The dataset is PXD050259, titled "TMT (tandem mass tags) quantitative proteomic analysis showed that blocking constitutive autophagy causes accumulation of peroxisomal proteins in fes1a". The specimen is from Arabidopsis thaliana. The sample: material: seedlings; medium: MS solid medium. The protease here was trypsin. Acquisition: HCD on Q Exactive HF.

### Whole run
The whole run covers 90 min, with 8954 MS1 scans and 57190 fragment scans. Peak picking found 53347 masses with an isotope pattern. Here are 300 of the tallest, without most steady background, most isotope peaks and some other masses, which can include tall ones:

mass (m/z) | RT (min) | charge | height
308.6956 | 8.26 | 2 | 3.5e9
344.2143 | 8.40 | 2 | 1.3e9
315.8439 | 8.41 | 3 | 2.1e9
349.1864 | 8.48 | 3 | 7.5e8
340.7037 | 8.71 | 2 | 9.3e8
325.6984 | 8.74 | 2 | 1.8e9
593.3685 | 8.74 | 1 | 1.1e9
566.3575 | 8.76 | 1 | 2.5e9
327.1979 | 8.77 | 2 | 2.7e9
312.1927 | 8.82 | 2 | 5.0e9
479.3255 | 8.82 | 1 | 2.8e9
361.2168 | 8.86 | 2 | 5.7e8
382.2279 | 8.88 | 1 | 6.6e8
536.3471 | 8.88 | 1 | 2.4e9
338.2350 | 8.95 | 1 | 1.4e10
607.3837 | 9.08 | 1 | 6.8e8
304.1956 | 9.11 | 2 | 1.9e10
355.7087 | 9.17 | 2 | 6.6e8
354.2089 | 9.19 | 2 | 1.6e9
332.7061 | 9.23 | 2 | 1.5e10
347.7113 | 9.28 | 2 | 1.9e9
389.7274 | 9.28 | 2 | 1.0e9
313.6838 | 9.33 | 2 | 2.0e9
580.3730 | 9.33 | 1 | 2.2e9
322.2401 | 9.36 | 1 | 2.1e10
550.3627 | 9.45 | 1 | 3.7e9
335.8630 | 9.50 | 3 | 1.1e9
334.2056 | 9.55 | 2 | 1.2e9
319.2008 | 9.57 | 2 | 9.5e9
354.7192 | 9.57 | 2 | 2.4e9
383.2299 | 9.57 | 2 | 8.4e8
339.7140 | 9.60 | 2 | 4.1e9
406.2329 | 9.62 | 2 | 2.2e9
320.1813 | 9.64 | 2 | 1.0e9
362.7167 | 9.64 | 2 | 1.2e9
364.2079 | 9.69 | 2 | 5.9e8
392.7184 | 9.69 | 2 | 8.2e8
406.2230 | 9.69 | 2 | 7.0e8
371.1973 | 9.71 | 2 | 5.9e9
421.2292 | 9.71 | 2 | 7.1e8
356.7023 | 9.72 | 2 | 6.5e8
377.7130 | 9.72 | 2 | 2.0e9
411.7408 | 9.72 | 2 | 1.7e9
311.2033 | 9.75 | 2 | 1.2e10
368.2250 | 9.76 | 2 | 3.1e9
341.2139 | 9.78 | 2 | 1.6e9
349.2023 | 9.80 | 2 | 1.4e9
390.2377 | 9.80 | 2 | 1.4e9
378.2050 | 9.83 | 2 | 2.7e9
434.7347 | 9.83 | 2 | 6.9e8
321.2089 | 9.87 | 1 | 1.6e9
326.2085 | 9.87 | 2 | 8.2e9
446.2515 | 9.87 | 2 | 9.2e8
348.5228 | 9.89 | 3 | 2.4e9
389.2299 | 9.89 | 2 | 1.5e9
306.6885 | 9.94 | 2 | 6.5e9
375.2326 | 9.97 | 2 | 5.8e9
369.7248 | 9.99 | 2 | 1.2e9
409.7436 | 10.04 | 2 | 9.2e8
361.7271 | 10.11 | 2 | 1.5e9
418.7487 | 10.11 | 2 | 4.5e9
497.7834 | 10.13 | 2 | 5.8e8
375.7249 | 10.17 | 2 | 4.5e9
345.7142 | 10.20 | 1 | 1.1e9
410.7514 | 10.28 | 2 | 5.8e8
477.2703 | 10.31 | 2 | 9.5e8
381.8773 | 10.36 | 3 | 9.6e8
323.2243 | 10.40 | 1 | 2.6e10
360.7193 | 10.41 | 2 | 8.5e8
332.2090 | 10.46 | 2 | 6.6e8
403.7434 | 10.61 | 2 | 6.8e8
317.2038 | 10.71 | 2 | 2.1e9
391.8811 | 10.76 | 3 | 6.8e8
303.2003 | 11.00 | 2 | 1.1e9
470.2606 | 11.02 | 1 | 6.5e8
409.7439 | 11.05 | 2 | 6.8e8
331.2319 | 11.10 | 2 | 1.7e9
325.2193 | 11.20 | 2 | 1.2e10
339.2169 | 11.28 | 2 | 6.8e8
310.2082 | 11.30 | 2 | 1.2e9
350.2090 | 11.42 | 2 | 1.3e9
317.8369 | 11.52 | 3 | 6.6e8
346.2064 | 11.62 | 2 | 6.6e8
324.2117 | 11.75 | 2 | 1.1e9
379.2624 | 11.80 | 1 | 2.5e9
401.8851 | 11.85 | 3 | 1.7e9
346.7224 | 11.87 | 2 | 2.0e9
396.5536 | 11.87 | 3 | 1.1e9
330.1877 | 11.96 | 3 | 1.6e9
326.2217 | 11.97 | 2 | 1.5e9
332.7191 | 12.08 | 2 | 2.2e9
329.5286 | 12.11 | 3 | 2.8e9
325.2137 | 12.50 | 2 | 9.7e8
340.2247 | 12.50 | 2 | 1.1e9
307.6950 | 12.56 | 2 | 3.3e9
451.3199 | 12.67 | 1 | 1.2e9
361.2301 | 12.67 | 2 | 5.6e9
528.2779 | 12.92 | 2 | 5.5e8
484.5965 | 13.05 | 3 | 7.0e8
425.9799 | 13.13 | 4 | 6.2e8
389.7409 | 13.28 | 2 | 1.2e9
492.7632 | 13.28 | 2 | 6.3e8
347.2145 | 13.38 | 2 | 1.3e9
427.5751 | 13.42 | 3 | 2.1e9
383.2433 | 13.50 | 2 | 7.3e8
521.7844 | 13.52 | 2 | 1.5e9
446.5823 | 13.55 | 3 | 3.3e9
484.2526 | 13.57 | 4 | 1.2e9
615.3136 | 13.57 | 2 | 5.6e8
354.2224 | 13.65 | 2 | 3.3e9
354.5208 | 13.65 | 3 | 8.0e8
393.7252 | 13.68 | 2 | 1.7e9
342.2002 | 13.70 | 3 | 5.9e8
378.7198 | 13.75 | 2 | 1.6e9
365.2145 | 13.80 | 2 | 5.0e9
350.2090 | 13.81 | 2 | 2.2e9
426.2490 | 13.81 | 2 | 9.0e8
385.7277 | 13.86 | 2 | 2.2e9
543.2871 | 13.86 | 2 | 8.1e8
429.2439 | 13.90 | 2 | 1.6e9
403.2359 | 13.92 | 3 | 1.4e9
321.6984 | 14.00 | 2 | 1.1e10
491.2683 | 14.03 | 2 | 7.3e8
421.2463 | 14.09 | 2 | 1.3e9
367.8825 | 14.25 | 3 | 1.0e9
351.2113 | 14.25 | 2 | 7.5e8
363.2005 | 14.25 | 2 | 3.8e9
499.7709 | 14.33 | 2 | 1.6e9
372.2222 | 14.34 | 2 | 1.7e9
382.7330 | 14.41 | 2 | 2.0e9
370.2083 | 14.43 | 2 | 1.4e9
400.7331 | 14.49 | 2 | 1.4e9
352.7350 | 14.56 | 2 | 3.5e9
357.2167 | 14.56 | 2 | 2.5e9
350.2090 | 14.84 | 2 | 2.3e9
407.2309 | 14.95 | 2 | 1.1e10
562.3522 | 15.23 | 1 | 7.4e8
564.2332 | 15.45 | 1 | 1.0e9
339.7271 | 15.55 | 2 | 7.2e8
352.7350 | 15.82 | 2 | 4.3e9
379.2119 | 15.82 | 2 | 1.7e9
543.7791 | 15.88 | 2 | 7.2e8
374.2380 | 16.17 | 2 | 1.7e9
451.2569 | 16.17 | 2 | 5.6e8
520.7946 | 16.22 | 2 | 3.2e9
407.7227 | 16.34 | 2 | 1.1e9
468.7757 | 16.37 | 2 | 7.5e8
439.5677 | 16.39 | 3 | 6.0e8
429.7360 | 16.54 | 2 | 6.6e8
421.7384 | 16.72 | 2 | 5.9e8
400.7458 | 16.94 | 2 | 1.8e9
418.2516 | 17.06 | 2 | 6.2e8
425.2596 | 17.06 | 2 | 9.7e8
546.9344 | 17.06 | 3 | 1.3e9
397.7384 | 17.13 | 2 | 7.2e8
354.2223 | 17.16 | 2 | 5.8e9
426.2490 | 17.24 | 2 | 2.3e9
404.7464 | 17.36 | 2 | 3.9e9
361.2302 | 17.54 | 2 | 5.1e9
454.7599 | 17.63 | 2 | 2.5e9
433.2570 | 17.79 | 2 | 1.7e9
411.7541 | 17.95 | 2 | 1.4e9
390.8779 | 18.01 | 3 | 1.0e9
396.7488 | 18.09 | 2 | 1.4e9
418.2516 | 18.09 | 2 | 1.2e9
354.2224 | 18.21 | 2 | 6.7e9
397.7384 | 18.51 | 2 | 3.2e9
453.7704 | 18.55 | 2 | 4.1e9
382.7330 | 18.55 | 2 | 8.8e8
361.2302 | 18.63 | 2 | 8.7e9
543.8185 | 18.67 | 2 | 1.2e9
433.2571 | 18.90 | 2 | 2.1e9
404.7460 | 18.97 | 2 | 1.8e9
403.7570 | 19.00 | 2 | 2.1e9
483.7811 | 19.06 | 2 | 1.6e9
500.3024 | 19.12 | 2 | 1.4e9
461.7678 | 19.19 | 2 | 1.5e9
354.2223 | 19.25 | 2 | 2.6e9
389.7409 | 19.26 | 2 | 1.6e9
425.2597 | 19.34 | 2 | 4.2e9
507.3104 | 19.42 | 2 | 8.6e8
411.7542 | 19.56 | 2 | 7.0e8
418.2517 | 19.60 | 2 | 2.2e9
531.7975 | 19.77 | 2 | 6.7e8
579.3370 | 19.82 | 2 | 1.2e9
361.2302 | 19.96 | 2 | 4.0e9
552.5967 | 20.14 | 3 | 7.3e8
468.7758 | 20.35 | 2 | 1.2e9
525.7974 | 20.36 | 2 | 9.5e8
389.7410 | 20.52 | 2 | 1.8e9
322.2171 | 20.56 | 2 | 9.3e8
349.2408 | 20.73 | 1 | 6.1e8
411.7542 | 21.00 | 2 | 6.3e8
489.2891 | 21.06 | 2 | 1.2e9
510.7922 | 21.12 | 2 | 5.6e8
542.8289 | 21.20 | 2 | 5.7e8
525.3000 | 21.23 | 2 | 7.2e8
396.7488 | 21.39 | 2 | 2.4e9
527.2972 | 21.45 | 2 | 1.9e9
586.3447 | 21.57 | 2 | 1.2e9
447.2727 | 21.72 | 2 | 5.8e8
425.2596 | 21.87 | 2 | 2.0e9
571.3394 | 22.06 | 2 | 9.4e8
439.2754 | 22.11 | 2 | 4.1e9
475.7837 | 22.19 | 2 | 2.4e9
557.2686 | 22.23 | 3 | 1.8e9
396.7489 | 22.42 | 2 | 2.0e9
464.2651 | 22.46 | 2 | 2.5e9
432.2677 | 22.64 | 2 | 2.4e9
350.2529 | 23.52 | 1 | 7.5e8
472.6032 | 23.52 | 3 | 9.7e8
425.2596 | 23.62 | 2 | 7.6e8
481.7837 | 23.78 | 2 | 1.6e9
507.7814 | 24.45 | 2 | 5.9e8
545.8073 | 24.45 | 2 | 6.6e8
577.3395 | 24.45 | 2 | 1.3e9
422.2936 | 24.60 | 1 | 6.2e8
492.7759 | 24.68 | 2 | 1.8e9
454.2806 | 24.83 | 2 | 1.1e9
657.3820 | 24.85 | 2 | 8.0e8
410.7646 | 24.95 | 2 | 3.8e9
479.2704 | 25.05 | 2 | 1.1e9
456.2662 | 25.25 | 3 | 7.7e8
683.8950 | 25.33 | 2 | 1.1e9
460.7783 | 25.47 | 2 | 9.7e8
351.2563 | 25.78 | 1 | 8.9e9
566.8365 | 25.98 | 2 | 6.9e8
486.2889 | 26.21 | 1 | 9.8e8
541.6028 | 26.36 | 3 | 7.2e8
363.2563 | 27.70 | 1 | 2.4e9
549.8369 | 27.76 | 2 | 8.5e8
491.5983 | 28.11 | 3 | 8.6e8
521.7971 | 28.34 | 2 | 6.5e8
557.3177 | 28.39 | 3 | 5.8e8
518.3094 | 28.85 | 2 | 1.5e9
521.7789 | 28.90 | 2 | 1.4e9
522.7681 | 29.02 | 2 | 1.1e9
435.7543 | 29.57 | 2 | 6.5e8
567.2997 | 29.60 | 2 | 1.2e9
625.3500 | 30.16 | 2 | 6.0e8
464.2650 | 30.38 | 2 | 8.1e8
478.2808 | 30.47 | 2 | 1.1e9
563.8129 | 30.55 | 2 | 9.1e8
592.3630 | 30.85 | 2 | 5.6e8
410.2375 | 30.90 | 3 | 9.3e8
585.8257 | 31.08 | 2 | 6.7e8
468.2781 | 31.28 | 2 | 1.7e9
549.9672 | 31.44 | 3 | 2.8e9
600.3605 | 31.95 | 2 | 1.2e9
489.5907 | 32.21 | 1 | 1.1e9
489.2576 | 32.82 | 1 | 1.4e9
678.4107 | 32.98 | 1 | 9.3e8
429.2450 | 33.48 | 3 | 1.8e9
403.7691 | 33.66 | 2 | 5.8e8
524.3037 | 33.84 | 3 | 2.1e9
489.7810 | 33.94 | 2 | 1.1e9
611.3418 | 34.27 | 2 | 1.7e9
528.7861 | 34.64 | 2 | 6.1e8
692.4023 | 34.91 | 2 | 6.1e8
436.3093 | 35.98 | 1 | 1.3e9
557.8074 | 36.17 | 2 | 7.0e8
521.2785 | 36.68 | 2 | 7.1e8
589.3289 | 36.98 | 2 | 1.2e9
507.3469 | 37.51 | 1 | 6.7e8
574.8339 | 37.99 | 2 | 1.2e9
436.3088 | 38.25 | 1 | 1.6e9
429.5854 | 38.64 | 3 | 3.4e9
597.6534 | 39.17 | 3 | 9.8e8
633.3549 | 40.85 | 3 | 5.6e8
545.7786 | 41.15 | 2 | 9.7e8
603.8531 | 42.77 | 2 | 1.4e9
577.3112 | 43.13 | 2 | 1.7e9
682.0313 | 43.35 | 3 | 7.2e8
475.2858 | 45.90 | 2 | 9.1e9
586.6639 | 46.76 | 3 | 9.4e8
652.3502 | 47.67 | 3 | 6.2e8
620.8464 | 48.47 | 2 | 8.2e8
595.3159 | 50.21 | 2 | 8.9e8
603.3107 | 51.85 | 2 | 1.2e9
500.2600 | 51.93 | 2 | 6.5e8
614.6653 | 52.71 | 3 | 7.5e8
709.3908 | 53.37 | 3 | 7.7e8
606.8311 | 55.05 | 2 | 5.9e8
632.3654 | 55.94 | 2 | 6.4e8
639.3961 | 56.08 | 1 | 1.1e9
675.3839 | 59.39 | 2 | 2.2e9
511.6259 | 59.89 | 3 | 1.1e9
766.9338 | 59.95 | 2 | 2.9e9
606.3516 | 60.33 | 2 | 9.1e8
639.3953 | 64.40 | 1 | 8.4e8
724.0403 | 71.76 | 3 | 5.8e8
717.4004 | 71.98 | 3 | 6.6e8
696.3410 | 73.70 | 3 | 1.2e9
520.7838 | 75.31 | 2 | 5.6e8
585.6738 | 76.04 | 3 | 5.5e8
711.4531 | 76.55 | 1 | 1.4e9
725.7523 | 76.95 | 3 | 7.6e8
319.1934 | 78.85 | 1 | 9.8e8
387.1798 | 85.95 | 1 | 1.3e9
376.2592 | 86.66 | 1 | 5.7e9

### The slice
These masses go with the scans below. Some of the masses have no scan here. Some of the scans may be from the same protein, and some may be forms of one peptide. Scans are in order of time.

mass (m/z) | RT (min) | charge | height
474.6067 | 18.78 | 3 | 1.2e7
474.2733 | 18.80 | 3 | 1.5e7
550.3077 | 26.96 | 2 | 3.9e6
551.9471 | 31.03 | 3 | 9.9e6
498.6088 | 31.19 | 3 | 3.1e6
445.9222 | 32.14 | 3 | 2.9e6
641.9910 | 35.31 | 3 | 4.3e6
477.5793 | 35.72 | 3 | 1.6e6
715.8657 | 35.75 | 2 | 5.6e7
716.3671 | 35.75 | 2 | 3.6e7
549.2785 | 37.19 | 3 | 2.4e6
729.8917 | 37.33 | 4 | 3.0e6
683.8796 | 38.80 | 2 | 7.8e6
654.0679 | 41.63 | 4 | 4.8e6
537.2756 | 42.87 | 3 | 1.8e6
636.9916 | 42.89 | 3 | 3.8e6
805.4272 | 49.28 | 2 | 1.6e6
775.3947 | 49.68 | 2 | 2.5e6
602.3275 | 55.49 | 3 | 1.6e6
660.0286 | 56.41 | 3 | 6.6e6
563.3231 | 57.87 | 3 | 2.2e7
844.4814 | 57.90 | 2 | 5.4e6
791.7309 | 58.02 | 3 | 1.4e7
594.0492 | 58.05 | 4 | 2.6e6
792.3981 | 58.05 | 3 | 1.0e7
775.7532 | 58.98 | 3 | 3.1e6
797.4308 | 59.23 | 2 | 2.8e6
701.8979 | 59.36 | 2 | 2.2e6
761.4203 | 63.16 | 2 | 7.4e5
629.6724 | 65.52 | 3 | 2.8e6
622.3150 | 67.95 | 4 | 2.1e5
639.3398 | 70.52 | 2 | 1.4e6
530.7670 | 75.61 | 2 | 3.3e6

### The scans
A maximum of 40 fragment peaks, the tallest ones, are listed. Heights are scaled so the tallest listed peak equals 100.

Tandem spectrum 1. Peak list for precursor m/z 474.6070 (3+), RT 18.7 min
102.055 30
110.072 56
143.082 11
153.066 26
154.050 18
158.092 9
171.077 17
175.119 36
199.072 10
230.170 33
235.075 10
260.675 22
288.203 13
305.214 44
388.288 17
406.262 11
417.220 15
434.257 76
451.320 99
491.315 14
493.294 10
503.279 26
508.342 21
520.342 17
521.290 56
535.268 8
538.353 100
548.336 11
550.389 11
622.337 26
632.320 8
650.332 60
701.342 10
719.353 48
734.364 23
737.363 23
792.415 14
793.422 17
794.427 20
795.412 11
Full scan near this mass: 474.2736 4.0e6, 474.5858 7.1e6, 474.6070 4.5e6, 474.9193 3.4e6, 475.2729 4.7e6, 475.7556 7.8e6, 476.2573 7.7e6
Ion assignments: 102.06 -> imm E | 110.07 -> imm H | 305.21 -> cleaved tag | 451.32 -> y1 | 550.39 -> y2 | 734.36 -> b4
Peptide: (+304.21)-QEGDHVK(+304.21) selected as M+1 (prob. 75%); or (+304.21)-TESDVRVGVR (prob. 15%)
The fragments do not clearly separate these candidates.

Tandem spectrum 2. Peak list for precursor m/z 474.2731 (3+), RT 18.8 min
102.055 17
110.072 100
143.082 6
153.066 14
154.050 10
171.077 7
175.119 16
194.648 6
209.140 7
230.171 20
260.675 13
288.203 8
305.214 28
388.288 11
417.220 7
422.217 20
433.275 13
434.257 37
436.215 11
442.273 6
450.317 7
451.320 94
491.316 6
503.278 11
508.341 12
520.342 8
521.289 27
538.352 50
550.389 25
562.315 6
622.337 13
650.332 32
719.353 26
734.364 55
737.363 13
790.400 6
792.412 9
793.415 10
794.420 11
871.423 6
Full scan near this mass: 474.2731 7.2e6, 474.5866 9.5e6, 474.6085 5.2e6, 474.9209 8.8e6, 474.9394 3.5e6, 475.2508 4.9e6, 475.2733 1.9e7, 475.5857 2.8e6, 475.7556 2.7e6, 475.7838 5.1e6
Ion assignments: 102.06 -> imm E | 110.07 -> imm H | 305.21 -> cleaved tag | 433.28 -> b1 | 436.22 -> b5++ | 451.32 -> y1 | 550.39 -> y2 | 562.32 -> b2 | 734.36 -> b4 | 871.42 -> b5
Peptide: (+304.21)-QEGDHVK(+304.21) (prob. 99%)

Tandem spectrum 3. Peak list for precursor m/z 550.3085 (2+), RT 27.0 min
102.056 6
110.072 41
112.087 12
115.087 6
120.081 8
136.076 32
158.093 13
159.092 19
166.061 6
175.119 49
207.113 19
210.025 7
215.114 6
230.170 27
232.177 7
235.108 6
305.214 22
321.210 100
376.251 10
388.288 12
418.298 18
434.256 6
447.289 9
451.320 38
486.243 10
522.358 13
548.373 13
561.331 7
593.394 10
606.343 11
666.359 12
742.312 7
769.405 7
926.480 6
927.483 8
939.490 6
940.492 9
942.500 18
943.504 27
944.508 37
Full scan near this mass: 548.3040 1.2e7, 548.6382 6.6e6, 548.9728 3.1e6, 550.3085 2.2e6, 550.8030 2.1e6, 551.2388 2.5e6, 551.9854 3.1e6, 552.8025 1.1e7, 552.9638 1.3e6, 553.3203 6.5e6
Ion assignments: 102.06 -> imm E | 112.09 -> imm R-NH3 | 136.08 -> imm Y | 158.09 -> y1-NH3 | 175.12 -> y1 | 215.11 -> y2-NH3 | 305.21 -> cleaved tag | 434.26 -> b1 | 606.34 -> b3 | 666.36 -> y6 | 769.41 -> b4
Peptide: (+304.21)-EATYVGR (prob. 98%)

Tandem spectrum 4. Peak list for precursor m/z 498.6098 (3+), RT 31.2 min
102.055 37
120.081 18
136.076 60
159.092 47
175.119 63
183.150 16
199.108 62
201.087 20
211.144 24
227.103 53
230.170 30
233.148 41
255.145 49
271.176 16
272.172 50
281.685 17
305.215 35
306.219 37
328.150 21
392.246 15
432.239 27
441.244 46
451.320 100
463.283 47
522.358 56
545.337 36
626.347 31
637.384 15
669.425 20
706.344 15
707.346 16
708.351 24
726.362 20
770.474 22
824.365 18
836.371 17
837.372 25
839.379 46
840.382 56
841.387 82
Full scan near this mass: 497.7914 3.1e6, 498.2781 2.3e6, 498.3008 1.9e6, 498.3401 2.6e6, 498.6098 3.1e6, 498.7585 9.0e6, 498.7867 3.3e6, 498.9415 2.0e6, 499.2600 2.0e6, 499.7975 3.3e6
Ion assignments: 102.06 -> imm E | 136.08 -> imm Y | 305.22 -> cleaved tag | 392.25 -> b1 | 451.32 -> y1 | 463.28 -> b2 | 626.35 -> b3 | 637.38 -> y3
Peptide: (+304.21)-SAYETGEK(+304.21) selected as M+1 (prob. 98%)

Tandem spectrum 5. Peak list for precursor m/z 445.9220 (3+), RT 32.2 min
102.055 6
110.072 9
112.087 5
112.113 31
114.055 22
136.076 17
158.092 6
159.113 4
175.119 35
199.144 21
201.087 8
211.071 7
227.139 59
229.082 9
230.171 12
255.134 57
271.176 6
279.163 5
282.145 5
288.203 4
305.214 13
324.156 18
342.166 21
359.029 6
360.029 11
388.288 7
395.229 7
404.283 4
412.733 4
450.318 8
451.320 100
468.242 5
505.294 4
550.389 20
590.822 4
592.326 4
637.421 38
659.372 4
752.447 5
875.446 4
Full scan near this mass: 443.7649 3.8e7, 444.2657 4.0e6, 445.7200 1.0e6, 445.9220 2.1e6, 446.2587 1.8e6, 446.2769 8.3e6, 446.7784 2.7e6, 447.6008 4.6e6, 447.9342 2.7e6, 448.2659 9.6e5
Ion assignments: 102.06 -> imm E | 112.09 -> imm R-NH3 | 158.09 -> y1-NH3 | 175.12 -> y1 | 271.18 -> y2-NH3 | 288.20 -> y2 | 305.21 -> cleaved tag | 468.24 -> b5++ | 659.37 -> y5 | 875.45 -> y7
Peptide: (+304.21)-RTDEELLR (prob. 90%)

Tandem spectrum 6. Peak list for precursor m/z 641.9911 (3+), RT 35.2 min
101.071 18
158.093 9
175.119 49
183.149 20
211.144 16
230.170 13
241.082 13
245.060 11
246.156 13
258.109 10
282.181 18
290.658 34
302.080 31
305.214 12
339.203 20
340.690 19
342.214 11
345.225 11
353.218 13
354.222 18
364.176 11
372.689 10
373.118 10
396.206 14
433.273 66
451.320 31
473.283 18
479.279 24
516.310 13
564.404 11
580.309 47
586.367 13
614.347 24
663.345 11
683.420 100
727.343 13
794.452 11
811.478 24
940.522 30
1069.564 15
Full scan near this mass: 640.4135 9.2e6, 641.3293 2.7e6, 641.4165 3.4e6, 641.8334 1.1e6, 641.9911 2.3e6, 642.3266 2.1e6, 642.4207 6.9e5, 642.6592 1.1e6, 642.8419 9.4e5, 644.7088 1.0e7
Ion assignments: 101.07 -> imm Q | 158.09 -> y1-NH3 | 175.12 -> y1 | 183.15 -> int PL-CO | 211.14 -> int PL | 246.16 -> y2 | 258.11 -> int QE | 305.21 -> cleaved tag | 339.20 -> int QPL | 342.21 -> y6++ | 345.23 -> y3 | 433.27 -> b1 | 473.28 -> y4 | 516.31 -> b2-CH4SO | 580.31 -> b2 | 586.37 -> y5 | 663.35 -> b3-CH4SO | 683.42 -> y6 | 727.34 -> b3 | 794.45 -> y7-NH3 | 811.48 -> y7 | 940.52 -> y8 | 1069.56 -> y9
Peptide: (+304.21)-QM(+15.99)M(+15.99)QEEQPLQVAR (prob. 99%)

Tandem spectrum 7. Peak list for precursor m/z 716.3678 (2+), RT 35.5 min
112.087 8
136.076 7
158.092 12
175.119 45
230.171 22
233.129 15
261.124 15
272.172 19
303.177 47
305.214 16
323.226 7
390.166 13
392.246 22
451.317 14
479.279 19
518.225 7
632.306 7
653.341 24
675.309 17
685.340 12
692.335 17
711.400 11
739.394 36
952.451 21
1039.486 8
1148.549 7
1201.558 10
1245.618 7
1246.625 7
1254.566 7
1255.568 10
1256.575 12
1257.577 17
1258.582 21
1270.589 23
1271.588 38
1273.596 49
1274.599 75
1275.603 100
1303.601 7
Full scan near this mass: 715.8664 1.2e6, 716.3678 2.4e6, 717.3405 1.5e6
Ion assignments: 112.09 -> imm R-NH3 | 136.08 -> imm Y | 158.09 -> y1-NH3 | 175.12 -> y1 | 303.18 -> y3 | 305.21 -> cleaved tag | 390.17 -> int PYE | 392.25 -> b1 | 479.28 -> b2 | 518.23 -> int PYEGA | 675.31 -> y6-NH3 | 692.34 -> y6 | 711.40 -> a4 | 739.39 -> b4 | 952.45 -> y8 | 1039.49 -> y9
Peptide: (+304.21)-SSPYPYEGAR selected as M+1 (prob. 99%)

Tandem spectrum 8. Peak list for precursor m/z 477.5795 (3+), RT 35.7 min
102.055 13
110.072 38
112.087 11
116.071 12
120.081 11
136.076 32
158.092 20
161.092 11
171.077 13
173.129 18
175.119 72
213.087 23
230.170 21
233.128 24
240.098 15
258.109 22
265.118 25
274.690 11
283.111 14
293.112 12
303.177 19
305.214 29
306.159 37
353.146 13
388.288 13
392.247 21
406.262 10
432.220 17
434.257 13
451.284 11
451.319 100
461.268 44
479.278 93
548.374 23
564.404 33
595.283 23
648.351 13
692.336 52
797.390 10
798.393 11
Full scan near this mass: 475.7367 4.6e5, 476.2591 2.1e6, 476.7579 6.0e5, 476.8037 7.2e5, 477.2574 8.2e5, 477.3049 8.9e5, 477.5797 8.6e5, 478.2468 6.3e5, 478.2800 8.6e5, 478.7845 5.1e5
Ion assignments: 102.06 -> imm E | 112.09 -> imm R-NH3 | 136.08 -> imm Y | 158.09 -> y1-NH3 | 175.12 -> y1 | 240.10 -> int EGA-H2O | 258.11 -> int EGA | 265.12 -> int YE-CO | 293.11 -> int YE | 303.18 -> y3 | 305.21 -> cleaved tag | 392.25 -> b1 | 432.22 -> y4 | 451.28 -> a2 | 461.27 -> b2-H2O | 479.28 -> b2 | 595.28 -> y5 | 692.34 -> y6
Peptide: (+304.21)-SSPYPYEGAR (prob. 99%)

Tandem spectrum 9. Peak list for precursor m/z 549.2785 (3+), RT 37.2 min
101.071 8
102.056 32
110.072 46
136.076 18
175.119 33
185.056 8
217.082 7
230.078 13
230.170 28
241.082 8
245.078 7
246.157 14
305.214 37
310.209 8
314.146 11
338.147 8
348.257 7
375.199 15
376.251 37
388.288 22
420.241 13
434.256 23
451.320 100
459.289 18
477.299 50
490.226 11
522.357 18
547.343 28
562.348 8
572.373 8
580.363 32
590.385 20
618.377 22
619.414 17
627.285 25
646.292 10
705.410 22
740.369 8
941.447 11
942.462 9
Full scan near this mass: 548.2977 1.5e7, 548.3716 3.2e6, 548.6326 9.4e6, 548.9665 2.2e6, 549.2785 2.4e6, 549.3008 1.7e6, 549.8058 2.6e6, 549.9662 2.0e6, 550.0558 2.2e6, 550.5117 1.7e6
Ion assignments: 101.07 -> imm Q | 102.06 -> imm E | 110.07 -> imm H | 175.12 -> y1 | 246.16 -> y2 | 305.21 -> cleaved tag | 314.15 -> y5++ | 375.20 -> y3 | 434.26 -> b1 | 490.23 -> y4 | 547.34 -> b2 | 590.39 -> a3 | 618.38 -> b3 | 627.29 -> y5 | 740.37 -> y6
Peptide: (+304.21)-ELAC(+57.02)QIHDEAR (prob. 90%)

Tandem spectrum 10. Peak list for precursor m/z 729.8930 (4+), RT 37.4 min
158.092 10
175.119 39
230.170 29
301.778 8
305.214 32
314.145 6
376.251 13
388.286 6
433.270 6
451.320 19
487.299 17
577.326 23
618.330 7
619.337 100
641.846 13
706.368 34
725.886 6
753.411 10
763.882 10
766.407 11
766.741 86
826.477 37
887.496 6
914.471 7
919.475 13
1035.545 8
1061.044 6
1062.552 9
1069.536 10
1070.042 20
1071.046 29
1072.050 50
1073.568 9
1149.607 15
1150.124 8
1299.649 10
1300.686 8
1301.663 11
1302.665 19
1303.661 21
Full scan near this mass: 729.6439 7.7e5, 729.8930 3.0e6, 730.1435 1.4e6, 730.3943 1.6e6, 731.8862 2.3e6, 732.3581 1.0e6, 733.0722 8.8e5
Ion assignments: 158.09 -> y1-NH3 | 175.12 -> y1 | 305.21 -> cleaved tag | 376.25 -> b1 | 433.27 -> b2 | 487.30 -> y5 | 577.33 -> y11++ | 619.34 -> b4 | 641.85 -> y12++ | 706.37 -> y13++ | 753.41 -> b9++ | 763.88 -> y14++ | 766.74 -> y18+++ | 826.48 -> y8 | 887.50 -> int PNQK(+304.21)D | 1035.55 -> y16-NH3++ | 1149.61 -> y18++ | 1300.69 -> b19++
Peptide: (+304.21)-AGADPNQK(+304.21)DEEGNRPLEVAAAR (prob. 99%)

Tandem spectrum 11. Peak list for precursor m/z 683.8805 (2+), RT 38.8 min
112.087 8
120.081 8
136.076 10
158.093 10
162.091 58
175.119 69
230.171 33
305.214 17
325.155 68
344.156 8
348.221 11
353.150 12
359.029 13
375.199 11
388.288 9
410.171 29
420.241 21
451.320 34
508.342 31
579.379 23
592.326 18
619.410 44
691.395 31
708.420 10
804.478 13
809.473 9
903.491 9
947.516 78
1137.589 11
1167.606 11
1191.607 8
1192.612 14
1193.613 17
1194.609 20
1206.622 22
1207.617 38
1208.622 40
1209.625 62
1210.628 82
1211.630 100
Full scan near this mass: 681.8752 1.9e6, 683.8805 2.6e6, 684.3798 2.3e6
Ion assignments: 112.09 -> imm R-NH3 | 158.09 -> y1-NH3 | 175.12 -> y1 | 305.21 -> cleaved tag | 344.16 -> y3-NH3 | 420.24 -> b1 | 592.33 -> b3 | 691.40 -> b4 | 804.48 -> b5 | 947.52 -> y9
Peptide: (+304.21)-DATVLTTGER (prob. 99%)

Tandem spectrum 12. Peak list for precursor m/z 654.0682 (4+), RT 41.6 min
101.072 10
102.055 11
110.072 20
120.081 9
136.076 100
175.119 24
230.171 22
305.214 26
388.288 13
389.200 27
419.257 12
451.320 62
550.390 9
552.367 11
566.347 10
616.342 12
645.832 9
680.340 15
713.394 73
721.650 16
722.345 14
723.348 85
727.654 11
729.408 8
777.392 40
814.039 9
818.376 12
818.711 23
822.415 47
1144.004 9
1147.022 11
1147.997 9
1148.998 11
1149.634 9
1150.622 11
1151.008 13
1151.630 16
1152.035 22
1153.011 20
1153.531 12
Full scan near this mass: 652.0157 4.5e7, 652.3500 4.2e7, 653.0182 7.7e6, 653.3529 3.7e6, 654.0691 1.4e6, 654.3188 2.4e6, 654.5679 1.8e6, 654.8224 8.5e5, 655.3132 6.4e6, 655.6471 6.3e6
Ion assignments: 101.07 -> imm Q | 102.06 -> imm E | 120.08 -> imm F | 136.08 -> imm Y | 305.21 -> cleaved tag | 419.26 -> b1 | 451.32 -> y1 | 566.35 -> y2 | 645.83 -> y7++ | 721.65 -> b14+++ | 729.41 -> y3
Peptide: (+304.21)-NC(+57.02)SQEERDEFERYDK(+304.21) (prob. 90%)

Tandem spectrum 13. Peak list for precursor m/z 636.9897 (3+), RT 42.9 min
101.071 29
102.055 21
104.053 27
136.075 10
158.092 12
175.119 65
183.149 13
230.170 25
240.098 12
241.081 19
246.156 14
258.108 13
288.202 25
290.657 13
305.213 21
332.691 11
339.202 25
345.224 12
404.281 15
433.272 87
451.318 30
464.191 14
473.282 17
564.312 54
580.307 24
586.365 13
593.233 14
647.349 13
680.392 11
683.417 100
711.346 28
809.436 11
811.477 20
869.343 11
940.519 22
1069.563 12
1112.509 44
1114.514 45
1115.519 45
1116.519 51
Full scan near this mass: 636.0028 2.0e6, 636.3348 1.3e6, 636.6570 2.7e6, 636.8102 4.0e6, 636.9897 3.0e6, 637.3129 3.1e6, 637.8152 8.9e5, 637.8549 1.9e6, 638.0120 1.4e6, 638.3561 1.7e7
Ion assignments: 101.07 -> imm Q | 102.06 -> imm E | 104.05 -> imm M | 158.09 -> y1-NH3 | 175.12 -> y1 | 240.10 -> int QE-H2O | 246.16 -> y2 | 258.11 -> int QE | 305.21 -> cleaved tag | 339.20 -> int QPL | 345.22 -> y3 | 433.27 -> b1 | 473.28 -> y4 | 580.31 -> b2 | 586.37 -> y5 | 647.35 -> b3-CH4SO | 683.42 -> y6 | 711.35 -> b3 | 811.48 -> y7 | 940.52 -> y8 | 1069.56 -> y9
Peptide: (+304.21)-QM(+15.99)MQEEQPLQVAR selected as M+1 (prob. 45%); or (+304.21)-QMM(+15.99)QEEQPLQVAR selected as M+1 (prob. 35%); or (+304.21)-QM(+15.99)MQ(+0.98)EEQPLQVAR (prob. 10%)

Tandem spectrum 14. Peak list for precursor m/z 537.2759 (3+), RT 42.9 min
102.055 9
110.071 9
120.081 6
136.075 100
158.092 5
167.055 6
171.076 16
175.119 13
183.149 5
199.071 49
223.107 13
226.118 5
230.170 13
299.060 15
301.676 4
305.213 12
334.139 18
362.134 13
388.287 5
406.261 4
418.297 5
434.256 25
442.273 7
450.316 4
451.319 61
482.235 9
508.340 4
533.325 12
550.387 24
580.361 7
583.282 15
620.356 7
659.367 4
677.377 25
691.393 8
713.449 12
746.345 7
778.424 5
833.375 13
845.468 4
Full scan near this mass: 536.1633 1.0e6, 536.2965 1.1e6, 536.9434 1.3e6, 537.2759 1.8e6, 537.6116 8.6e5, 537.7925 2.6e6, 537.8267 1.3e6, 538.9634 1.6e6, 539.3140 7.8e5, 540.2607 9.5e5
Ion assignments: 102.06 -> imm E | 136.08 -> imm Y | 158.09 -> y1-NH3 | 175.12 -> y1 | 305.21 -> cleaved tag | 406.26 -> a1 | 434.26 -> b1 | 482.24 -> y4 | 533.33 -> b2 | 583.28 -> y5 | 620.36 -> b3 | 659.37 -> b4-H2O | 677.38 -> b4 | 746.35 -> y6 | 833.38 -> y7 | 845.47 -> b6-H2O
Peptide: (+304.21)-EVSGVSYTSGYR selected as M+1 (prob. 99%)

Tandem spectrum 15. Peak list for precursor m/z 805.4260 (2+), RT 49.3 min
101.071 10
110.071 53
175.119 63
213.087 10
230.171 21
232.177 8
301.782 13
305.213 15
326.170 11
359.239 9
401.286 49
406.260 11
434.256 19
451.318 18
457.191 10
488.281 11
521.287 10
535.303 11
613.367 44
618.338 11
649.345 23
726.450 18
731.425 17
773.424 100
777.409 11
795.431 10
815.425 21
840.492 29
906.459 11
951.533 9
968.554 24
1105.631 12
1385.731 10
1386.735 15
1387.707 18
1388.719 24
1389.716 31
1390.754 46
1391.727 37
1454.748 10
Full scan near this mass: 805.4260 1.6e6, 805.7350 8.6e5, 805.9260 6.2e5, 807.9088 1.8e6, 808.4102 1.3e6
Ion assignments: 175.12 -> y1 | 305.21 -> cleaved tag | 359.24 -> y3 | 406.26 -> b1 | 488.28 -> y4 | 535.30 -> b2 | 618.34 -> b3-CH4SO | 731.43 -> b4-CH4SO | 773.42 -> precursor-CH4SO++ | 777.41 -> b4-H2O | 795.43 -> b4 | 815.43 -> y7
Peptide: (+304.21)-TEM(+15.99)IPTEEALR (prob. 99%)

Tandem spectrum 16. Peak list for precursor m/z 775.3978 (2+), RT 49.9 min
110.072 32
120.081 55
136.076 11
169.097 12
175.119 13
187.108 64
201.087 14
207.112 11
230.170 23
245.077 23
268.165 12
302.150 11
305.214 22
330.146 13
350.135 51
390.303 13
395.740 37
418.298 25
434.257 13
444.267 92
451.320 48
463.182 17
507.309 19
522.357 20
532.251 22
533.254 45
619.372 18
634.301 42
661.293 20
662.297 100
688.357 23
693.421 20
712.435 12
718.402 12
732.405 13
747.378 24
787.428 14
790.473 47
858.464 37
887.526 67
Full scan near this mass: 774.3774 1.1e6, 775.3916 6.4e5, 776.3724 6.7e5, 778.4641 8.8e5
Ion assignments: 120.08 -> imm F | 201.09 -> b2 | 305.21 -> cleaved tag | 330.15 -> b3-H2O | 350.14 -> int SFD | 444.27 -> y6++ | 451.32 -> y1 | 463.18 -> b4 | 522.36 -> y2 | 619.37 -> y3-NH3 | 693.42 -> y4 | 790.47 -> y5 | 887.53 -> y6
Peptide: (+42.01)-ASFDEAPPGNAK(+304.21) (prob. 99%)

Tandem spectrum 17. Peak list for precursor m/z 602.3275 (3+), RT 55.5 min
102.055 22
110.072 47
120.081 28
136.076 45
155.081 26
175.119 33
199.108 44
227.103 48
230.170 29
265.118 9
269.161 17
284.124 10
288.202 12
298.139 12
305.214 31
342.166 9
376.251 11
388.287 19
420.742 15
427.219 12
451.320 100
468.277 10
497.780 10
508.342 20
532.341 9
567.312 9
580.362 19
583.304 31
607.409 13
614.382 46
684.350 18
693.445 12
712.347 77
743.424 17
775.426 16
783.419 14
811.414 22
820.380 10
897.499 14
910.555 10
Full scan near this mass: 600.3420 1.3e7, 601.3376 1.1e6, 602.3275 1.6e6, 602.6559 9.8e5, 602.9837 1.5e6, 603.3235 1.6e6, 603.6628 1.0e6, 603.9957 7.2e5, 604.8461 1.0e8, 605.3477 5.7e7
Ion assignments: 102.06 -> imm E | 136.08 -> imm Y | 155.08 -> int PG | 199.11 -> int PE-CO | 227.10 -> int PE | 284.12 -> int GPE | 305.21 -> cleaved tag | 420.74 -> y4++ | 451.32 -> y1 | 468.28 -> b1 | 497.78 -> y6++ | 583.30 -> b2 | 614.38 -> y2 | 684.35 -> a3 | 712.35 -> b3 | 743.42 -> y3 | 783.42 -> a4 | 811.41 -> b4 | 897.50 -> y5
Peptide: (+304.21)-YDEVPGPEYK(+304.21) (prob. 99%)

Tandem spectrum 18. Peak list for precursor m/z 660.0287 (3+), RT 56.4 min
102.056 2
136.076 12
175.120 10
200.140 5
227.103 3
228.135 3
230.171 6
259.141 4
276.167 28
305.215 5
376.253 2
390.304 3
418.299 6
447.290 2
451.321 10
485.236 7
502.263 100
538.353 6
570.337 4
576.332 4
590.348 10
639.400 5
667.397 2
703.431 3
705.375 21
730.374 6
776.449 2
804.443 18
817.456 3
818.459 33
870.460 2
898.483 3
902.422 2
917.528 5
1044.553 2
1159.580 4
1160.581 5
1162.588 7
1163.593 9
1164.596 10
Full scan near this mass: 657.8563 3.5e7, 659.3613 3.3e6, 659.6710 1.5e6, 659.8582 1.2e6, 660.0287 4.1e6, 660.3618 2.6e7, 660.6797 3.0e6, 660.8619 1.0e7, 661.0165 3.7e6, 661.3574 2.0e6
Ion assignments: 102.06 -> imm E | 136.08 -> imm Y | 305.22 -> cleaved tag | 376.25 -> b1 | 447.29 -> b2 | 451.32 -> y1 | 538.35 -> y2 | 576.33 -> b3 | 639.40 -> y3 | 705.38 -> b4 | 776.45 -> a5 | 804.44 -> b5 | 898.48 -> y6 | 917.53 -> b6
Peptide: (+304.21)-AAEEVIYGSDTSK(+304.21) (prob. 99%)
Probably co-isolated: (+304.21)-LGDLDPETR (2+, m/z 660.36): 175.12 -> y1 | 276.17 -> y2 | 502.26 -> y4 | 590.35 -> b3 | 703.43 -> b4 | 730.37 -> y6 | 818.46 -> b5 | 902.42 -> y8 | 1044.55 -> b7

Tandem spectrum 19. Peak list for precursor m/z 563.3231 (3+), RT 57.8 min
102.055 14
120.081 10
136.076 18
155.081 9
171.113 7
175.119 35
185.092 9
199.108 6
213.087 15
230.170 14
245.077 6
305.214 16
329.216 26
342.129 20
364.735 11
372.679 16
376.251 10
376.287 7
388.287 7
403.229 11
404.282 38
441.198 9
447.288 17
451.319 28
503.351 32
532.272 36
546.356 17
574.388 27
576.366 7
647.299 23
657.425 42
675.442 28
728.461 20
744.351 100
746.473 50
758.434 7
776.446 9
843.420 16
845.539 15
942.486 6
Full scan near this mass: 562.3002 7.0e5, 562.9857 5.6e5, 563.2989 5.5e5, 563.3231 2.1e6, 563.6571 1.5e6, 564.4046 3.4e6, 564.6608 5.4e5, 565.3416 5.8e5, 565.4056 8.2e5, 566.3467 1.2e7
Ion assignments: 102.06 -> imm E | 171.11 -> int VA | 175.12 -> y1 | 185.09 -> int PD-CO | 213.09 -> int PD | 245.08 -> int DE | 305.21 -> cleaved tag | 342.13 -> int PDE | 372.68 -> y6++ | 376.29 -> a1 | 403.23 -> y3 | 404.28 -> b1 | 441.20 -> int VPDE | 503.35 -> b2 | 532.27 -> y4 | 574.39 -> b3 | 647.30 -> y5 | 657.43 -> b4-H2O | 675.44 -> b4 | 728.46 -> b5-H2O | 744.35 -> y6 | 746.47 -> b5 | 843.42 -> y7 | 845.54 -> b6 | 942.49 -> y8
Peptide: (+304.21)-VVATAVVPDEVER (prob. 99%)

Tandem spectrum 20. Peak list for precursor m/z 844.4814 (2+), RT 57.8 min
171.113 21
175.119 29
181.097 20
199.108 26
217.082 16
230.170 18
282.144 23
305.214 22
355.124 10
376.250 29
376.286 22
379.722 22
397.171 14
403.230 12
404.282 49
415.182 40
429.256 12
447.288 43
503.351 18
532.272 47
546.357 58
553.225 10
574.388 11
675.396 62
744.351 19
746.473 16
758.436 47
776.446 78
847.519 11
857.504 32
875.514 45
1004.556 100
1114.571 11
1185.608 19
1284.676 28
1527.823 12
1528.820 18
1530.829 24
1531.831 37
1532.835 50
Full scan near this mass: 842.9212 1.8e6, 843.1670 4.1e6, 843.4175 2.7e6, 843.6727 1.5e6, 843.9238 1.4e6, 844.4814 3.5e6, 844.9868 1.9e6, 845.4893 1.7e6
The same neutral mass as scan 19, in a different charge state and at about the same time. Recurring here: scan 19's b1, b2, b3, b5, y1, y3, y4 and y6.
Ion assignments: 175.12 -> y1 | 305.21 -> cleaved tag | 376.29 -> a1 | 403.23 -> y3 | 404.28 -> b1 | 503.35 -> b2 | 532.27 -> y4 | 574.39 -> b3 | 744.35 -> y6 | 746.47 -> b5 | 1114.57 -> y10 | 1185.61 -> y11 | 1284.68 -> y12
Peptide: (+304.21)-VVATAVVPDEVER (prob. 99%)

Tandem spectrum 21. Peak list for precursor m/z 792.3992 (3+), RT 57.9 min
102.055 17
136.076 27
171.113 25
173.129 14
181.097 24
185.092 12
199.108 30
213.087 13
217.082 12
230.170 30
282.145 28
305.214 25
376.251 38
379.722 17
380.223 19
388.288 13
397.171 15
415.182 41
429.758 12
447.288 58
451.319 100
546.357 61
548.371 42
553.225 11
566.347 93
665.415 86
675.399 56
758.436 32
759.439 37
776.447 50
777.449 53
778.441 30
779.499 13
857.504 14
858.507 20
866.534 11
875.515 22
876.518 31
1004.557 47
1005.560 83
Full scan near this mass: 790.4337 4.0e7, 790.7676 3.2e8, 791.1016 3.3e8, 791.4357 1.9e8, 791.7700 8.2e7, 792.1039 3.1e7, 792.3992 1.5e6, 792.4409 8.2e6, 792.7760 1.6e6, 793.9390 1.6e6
Ion assignments: 102.06 -> imm E | 136.08 -> imm Y | 305.21 -> cleaved tag | 451.32 -> y1 | 548.37 -> y2
Peptide: (+304.21)-TYEGGNDYEIYESPK(+304.21) selected as M+2 (prob. 40%); or (+304.21)-AEDDQEEPDFEVVDK(+304.21) selected as M+2 (prob. 5%)
The fragments do not clearly separate these candidates.

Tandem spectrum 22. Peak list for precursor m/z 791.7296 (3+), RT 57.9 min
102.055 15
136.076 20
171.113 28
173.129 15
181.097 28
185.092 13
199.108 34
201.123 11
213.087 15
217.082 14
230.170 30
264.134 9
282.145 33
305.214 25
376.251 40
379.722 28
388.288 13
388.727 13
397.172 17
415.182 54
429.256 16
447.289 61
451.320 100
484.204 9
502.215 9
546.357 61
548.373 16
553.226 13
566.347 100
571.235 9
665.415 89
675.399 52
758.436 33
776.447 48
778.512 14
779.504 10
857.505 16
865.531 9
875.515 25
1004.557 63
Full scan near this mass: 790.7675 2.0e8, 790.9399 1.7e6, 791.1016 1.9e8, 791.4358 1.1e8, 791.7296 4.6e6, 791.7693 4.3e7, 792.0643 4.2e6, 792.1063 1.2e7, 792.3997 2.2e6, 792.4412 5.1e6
Ion assignments: 102.06 -> imm E | 136.08 -> imm Y | 305.21 -> cleaved tag | 451.32 -> y1 | 548.37 -> y2
Peptide: (+304.21)-TYEGGNDYEIYESPK(+304.21) (prob. 60%)

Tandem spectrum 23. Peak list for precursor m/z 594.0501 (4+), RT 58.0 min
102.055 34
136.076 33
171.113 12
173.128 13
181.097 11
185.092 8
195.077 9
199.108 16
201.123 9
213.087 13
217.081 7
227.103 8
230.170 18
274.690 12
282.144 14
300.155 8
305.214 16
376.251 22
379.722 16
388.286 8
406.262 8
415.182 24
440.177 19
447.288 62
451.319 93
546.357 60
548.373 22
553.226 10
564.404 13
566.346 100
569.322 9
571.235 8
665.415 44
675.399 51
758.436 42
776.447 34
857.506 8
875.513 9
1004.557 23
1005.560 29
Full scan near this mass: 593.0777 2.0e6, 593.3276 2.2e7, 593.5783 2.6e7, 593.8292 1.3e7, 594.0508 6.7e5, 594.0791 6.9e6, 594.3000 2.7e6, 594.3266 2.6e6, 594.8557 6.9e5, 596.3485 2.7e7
Ion assignments: 102.06 -> imm E | 136.08 -> imm Y | 274.69 -> y2++ | 305.21 -> cleaved tag | 406.26 -> b1 | 451.32 -> y1 | 548.37 -> y2 | 569.32 -> b2
Peptide: (+304.21)-TYEGGNDYEIYESPK(+304.21) (prob. 90%)

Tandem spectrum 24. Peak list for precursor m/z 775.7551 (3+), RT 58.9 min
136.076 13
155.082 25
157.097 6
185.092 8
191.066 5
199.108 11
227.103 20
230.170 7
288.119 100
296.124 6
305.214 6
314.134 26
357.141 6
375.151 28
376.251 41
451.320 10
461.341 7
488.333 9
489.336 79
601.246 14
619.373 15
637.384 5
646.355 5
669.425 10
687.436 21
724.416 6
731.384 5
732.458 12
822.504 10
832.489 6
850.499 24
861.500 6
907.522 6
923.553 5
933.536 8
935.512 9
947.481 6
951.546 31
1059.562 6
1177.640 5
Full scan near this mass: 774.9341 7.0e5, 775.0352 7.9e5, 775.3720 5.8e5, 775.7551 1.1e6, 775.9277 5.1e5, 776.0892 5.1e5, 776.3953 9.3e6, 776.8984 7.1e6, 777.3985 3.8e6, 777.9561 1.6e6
Ion assignments: 305.21 -> cleaved tag | 451.32 -> y1 | 619.37 -> b3 | 637.38 -> y3 | 724.42 -> y4 | 732.46 -> b4 | 861.50 -> b5 | 935.51 -> y6 | 1059.56 -> b7-H2O
Peptide: (+304.21)-QSVIEESVVDPNSGEK(+304.21) (prob. 90%)

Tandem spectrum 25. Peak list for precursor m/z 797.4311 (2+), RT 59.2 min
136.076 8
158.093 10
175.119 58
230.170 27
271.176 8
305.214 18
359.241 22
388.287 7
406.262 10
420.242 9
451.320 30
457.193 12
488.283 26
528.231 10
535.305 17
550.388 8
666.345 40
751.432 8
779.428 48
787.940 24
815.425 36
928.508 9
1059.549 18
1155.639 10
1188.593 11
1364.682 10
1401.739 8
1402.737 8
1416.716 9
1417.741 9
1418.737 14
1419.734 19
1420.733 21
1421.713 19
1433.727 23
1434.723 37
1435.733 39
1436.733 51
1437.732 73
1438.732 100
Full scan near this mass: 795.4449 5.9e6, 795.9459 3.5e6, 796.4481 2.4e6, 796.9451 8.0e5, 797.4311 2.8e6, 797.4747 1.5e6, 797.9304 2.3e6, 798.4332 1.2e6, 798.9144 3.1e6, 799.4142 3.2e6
Relative to scan 15, the neutral mass is about 15.99 Da lighter. Recurring here: that scan's b1, b2, y1, y3, y4 and y7. Shifted by that mass: that scan's b4 to 779.43.
Ion assignments: 158.09 -> y1-NH3 | 175.12 -> y1 | 271.18 -> y2-NH3 | 305.21 -> cleaved tag | 359.24 -> y3 | 406.26 -> b1 | 457.19 -> int PTEE | 488.28 -> y4 | 528.23 -> int PTEEA | 535.31 -> b2 | 666.35 -> b3 | 751.43 -> a4 | 779.43 -> b4 | 815.43 -> y7 | 928.51 -> y8 | 1059.55 -> y9 | 1188.59 -> y10 | 1419.73 -> b10 | 1420.73 -> b10 isotope
Peptide: (+304.21)-TEMIPTEEALR (prob. 99%)

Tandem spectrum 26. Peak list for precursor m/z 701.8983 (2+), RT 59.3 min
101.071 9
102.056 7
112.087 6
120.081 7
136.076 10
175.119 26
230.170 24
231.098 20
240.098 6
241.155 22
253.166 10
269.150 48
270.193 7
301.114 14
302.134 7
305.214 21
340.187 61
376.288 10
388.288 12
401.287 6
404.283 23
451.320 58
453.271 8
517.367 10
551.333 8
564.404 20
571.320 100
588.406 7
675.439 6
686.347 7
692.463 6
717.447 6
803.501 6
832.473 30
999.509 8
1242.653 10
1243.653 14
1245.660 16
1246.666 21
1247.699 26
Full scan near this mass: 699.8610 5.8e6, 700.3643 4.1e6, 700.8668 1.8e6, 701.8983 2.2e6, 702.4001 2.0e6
Ion assignments: 102.06 -> imm E | 112.09 -> imm R-NH3 | 231.10 -> y2 | 302.13 -> y3 | 305.21 -> cleaved tag | 376.29 -> a1 | 404.28 -> b1 | 517.37 -> b2 | 551.33 -> b7++ | 571.32 -> y5 | 588.41 -> b3 | 686.35 -> y6 | 717.45 -> b4 | 832.47 -> b5 | 999.51 -> y9
Peptide: (+304.21)-VLAEDIRAPD (prob. 99%)

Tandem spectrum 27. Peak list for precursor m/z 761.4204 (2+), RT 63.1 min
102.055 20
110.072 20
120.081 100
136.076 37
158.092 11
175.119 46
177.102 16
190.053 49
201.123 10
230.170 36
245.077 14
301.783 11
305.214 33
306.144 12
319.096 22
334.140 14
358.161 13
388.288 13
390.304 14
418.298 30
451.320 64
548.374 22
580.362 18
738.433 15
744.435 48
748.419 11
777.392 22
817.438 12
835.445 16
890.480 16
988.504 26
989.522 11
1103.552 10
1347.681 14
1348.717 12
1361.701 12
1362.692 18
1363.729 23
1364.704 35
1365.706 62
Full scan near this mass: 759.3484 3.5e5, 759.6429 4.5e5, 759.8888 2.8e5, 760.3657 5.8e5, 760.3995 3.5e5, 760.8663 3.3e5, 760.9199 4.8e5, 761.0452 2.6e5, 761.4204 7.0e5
Ion assignments: 102.06 -> imm E | 158.09 -> y1-NH3 | 175.12 -> y1 | 305.21 -> cleaved tag | 358.16 -> int EDL | 390.30 -> a1 | 418.30 -> b1 | 744.44 -> y7 | 777.39 -> b4 | 890.48 -> b5 | 988.50 -> y9
Peptide: (+304.21)-IDEDLLANSAR selected as M+1 (prob. 99%)

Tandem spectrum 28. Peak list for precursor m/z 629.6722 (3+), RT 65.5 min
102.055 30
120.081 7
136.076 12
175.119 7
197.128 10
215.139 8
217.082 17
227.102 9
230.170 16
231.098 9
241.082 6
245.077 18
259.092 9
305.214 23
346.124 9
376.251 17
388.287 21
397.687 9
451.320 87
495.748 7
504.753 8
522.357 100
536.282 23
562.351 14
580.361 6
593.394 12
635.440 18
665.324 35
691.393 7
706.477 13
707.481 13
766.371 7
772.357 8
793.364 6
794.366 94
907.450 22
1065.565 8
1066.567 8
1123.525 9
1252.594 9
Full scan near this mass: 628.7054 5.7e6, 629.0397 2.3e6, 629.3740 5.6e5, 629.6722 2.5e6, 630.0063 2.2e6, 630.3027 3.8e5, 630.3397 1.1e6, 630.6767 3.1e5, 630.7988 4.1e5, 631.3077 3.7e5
Ion assignments: 102.06 -> imm E | 197.13 -> int LT-H2O | 215.14 -> int LT | 217.08 -> int TD | 231.10 -> int EE-CO | 241.08 -> int EE-H2O | 245.08 -> int DE | 259.09 -> int EE | 305.21 -> cleaved tag | 346.12 -> int TDE | 376.25 -> b1 | 451.32 -> y1 | 522.36 -> y2 | 536.28 -> b2 | 635.44 -> y3 | 665.32 -> b3 | 766.37 -> a4 | 794.37 -> b4 | 907.45 -> b5 | 1123.53 -> b7
Peptide: (+304.21)-AC(+57.02)EELTDELAK(+304.21) (prob. 99%)

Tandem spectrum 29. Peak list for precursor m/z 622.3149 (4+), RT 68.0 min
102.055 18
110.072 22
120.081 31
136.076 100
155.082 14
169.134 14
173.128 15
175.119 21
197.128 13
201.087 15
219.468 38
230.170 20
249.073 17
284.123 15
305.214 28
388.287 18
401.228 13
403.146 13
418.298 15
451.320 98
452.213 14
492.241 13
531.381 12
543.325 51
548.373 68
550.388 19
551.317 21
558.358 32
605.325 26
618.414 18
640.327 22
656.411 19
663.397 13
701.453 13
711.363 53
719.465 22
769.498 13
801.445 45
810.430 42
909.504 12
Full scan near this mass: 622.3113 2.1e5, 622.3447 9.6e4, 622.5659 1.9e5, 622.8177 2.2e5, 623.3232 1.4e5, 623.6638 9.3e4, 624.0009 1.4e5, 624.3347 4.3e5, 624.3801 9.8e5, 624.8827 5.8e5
Ion assignments: 102.06 -> imm E | 136.08 -> imm Y | 175.12 -> y1 | 284.12 -> int PGE | 305.21 -> cleaved tag | 401.23 -> y7++ | 492.24 -> y4 | 605.33 -> y5 | 640.33 -> b3 | 711.36 -> b4 | 801.45 -> y7 | 810.43 -> b5 | 909.50 -> b6
Peptide: (+304.21)-DGYAVVASDGPGEYPVITESR (prob. 90%)

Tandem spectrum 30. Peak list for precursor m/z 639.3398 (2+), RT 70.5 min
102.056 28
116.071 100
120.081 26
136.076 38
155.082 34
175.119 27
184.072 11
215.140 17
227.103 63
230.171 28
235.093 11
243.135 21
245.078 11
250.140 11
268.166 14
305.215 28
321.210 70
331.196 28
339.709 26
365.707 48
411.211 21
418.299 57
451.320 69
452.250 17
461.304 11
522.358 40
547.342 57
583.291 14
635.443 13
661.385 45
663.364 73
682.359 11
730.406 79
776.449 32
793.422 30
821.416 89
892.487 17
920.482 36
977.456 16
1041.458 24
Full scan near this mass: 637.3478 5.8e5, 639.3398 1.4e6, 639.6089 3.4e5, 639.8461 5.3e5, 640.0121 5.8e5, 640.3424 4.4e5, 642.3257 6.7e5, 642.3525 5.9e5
Ion assignments: 102.06 -> imm E | 116.07 -> y1 | 227.10 -> y2-H2O | 305.22 -> cleaved tag | 418.30 -> b1 | 547.34 -> b2 | 661.39 -> b3 | 793.42 -> a4 | 821.42 -> b4 | 892.49 -> a5 | 920.48 -> b5
Peptide: (+304.21)-LENC(+57.02)VLEP (prob. 90%)

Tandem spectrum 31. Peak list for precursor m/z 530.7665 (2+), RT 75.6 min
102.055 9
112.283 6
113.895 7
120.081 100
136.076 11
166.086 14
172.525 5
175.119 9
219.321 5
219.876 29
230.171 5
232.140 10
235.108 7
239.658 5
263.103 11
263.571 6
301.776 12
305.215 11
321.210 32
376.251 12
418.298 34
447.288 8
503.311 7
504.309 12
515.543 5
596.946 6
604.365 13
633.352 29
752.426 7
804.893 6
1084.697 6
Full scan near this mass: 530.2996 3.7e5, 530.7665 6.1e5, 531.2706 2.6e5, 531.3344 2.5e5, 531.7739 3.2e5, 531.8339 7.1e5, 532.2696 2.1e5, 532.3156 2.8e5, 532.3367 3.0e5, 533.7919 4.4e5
Ion assignments: 102.06 -> imm E | 120.08 -> imm F | 166.09 -> y1 | 263.10 -> y2-H2O | 305.22 -> cleaved tag | 376.25 -> b1 | 447.29 -> b2 | 504.31 -> b3 | 633.35 -> b4
Peptide: (+304.21)-AAGEFDF (prob. 75%)

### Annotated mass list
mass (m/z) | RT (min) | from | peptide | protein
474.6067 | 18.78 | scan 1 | (+304.21)-QEGDHVK(+304.21) selected as M+1 (uncertain) | PSD3, if the peptide is right
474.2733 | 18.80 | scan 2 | (+304.21)-QEGDHVK(+304.21) | PSD3
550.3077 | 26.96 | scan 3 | (+304.21)-EATYVGR | NAGS2
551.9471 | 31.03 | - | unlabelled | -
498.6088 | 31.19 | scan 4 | (+304.21)-SAYETGEK(+304.21) selected as M+1 | CNX1
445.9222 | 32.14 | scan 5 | (+304.21)-RTDEELLR | NAGS2 (or a close relative)
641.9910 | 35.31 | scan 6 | (+304.21)-QM(+15.99)M(+15.99)QEEQPLQVAR | RPT1A
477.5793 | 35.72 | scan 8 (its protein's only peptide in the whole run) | (+304.21)-SSPYPYEGAR | PDIL2-3 (rests on one peptide)
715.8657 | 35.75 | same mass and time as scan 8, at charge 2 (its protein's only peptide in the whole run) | (+304.21)-SSPYPYEGAR | PDIL2-3 (rests on one peptide)
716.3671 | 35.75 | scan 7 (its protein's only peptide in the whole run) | (+304.21)-SSPYPYEGAR selected as M+1 | PDIL2-3 (rests on one peptide)
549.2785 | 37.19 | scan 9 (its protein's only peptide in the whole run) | (+304.21)-ELAC(+57.02)QIHDEAR | RH52 (rests on one peptide)
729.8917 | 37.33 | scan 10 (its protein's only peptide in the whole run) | (+304.21)-AGADPNQK(+304.21)DEEGNRPLEVAAAR | Serine/threonine-protein kinase BSK1-like TPR repeats domain-containing protein (A0A5S9X920) (rests on one peptide)
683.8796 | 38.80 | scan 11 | (+304.21)-DATVLTTGER | CNX1
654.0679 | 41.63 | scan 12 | (+304.21)-NC(+57.02)SQEERDEFERYDK(+304.21) | PMM
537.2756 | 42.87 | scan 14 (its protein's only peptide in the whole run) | (+304.21)-EVSGVSYTSGYR selected as M+1 | FTSHI1 (rests on one peptide)
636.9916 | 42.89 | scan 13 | (+304.21)-QM(+15.99)MQEEQPLQVAR selected as M+1 (modification uncertain) | RPT1A
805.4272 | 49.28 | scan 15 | (+304.21)-TEM(+15.99)IPTEEALR | CNX1
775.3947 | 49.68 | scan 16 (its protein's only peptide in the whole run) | (+42.01)-ASFDEAPPGNAK(+304.21) | CYTC-1 (rests on one peptide)
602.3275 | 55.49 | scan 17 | (+304.21)-YDEVPGPEYK(+304.21) | CNX1
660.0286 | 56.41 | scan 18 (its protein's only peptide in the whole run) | (+304.21)-AAEEVIYGSDTSK(+304.21) | FTSHI1 (rests on one peptide)
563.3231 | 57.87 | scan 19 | (+304.21)-VVATAVVPDEVER | CNX1
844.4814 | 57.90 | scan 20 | (+304.21)-VVATAVVPDEVER | CNX1
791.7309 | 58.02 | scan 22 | (+304.21)-TYEGGNDYEIYESPK(+304.21) (uncertain) | PMM, if the peptide is right
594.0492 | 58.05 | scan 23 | (+304.21)-TYEGGNDYEIYESPK(+304.21) | PMM
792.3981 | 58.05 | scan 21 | (+304.21)-TYEGGNDYEIYESPK(+304.21) selected as M+2 (only a guess) | PMM, if the peptide is right
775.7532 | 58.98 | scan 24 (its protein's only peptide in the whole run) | (+304.21)-QSVIEESVVDPNSGEK(+304.21) | VHA-a2 (rests on one peptide)
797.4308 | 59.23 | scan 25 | (+304.21)-TEMIPTEEALR | CNX1
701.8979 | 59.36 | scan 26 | (+304.21)-VLAEDIRAPD | CNX1
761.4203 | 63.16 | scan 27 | (+304.21)-IDEDLLANSAR selected as M+1 | PSD3
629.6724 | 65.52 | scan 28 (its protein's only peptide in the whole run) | (+304.21)-AC(+57.02)EELTDELAK(+304.21) | MAP70.1 (rests on one peptide)
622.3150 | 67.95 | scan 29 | (+304.21)-DGYAVVASDGPGEYPVITESR | CNX1
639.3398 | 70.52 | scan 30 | (+304.21)-LENC(+57.02)VLEP | PSD3
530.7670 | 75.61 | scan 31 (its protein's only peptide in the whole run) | (+304.21)-AAGEFDF (uncertain) | hypothetical protein (A0A7G2DSQ8), if the peptide is right (rests on one peptide)

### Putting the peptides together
- Scans 2, 27 and 30: 3 peptides of Phosphatidylserine decarboxylase proenzyme 3 (PSD3, A4GNA8). These scans cover residues 567-573, 599-609 and 628-635 of its 635 residues. Scan 1 may belong here too.
- Scans 3 and 5: 2 peptides of Probable amino-acid acetyltransferase NAGS2, chloroplastic (NAGS2, B5X4Z4). These scans cover residues 154-160 and 484-491 of its 613 residues. 1 of the peptides could also come from a close relative.
- Scans 4, 11, 15, 17, 19, 20, 25, 26 and 29: 7 peptides of Molybdopterin biosynthesis protein CNX1 (CNX1, Q39054). These scans cover residues 14-24, 47-56, 67-87, 159-168, 459-468, 507-519 and 653-660 of its 670 residues.
- Scans 12 and 23: 2 peptides of Phosphomannomutase (PMM, O80840). These scans cover residues 136-150 and 210-224 of its 246 residues. Scans 21 and 22 may belong here too.
- Scans 14 and 18: 2 peptides of Probable inactive ATP-dependent zinc metalloprotease FTSHI 1, chloroplastic (FTSHI1, O22993). These scans cover residues 200-211 and 767-779 of its 946 residues.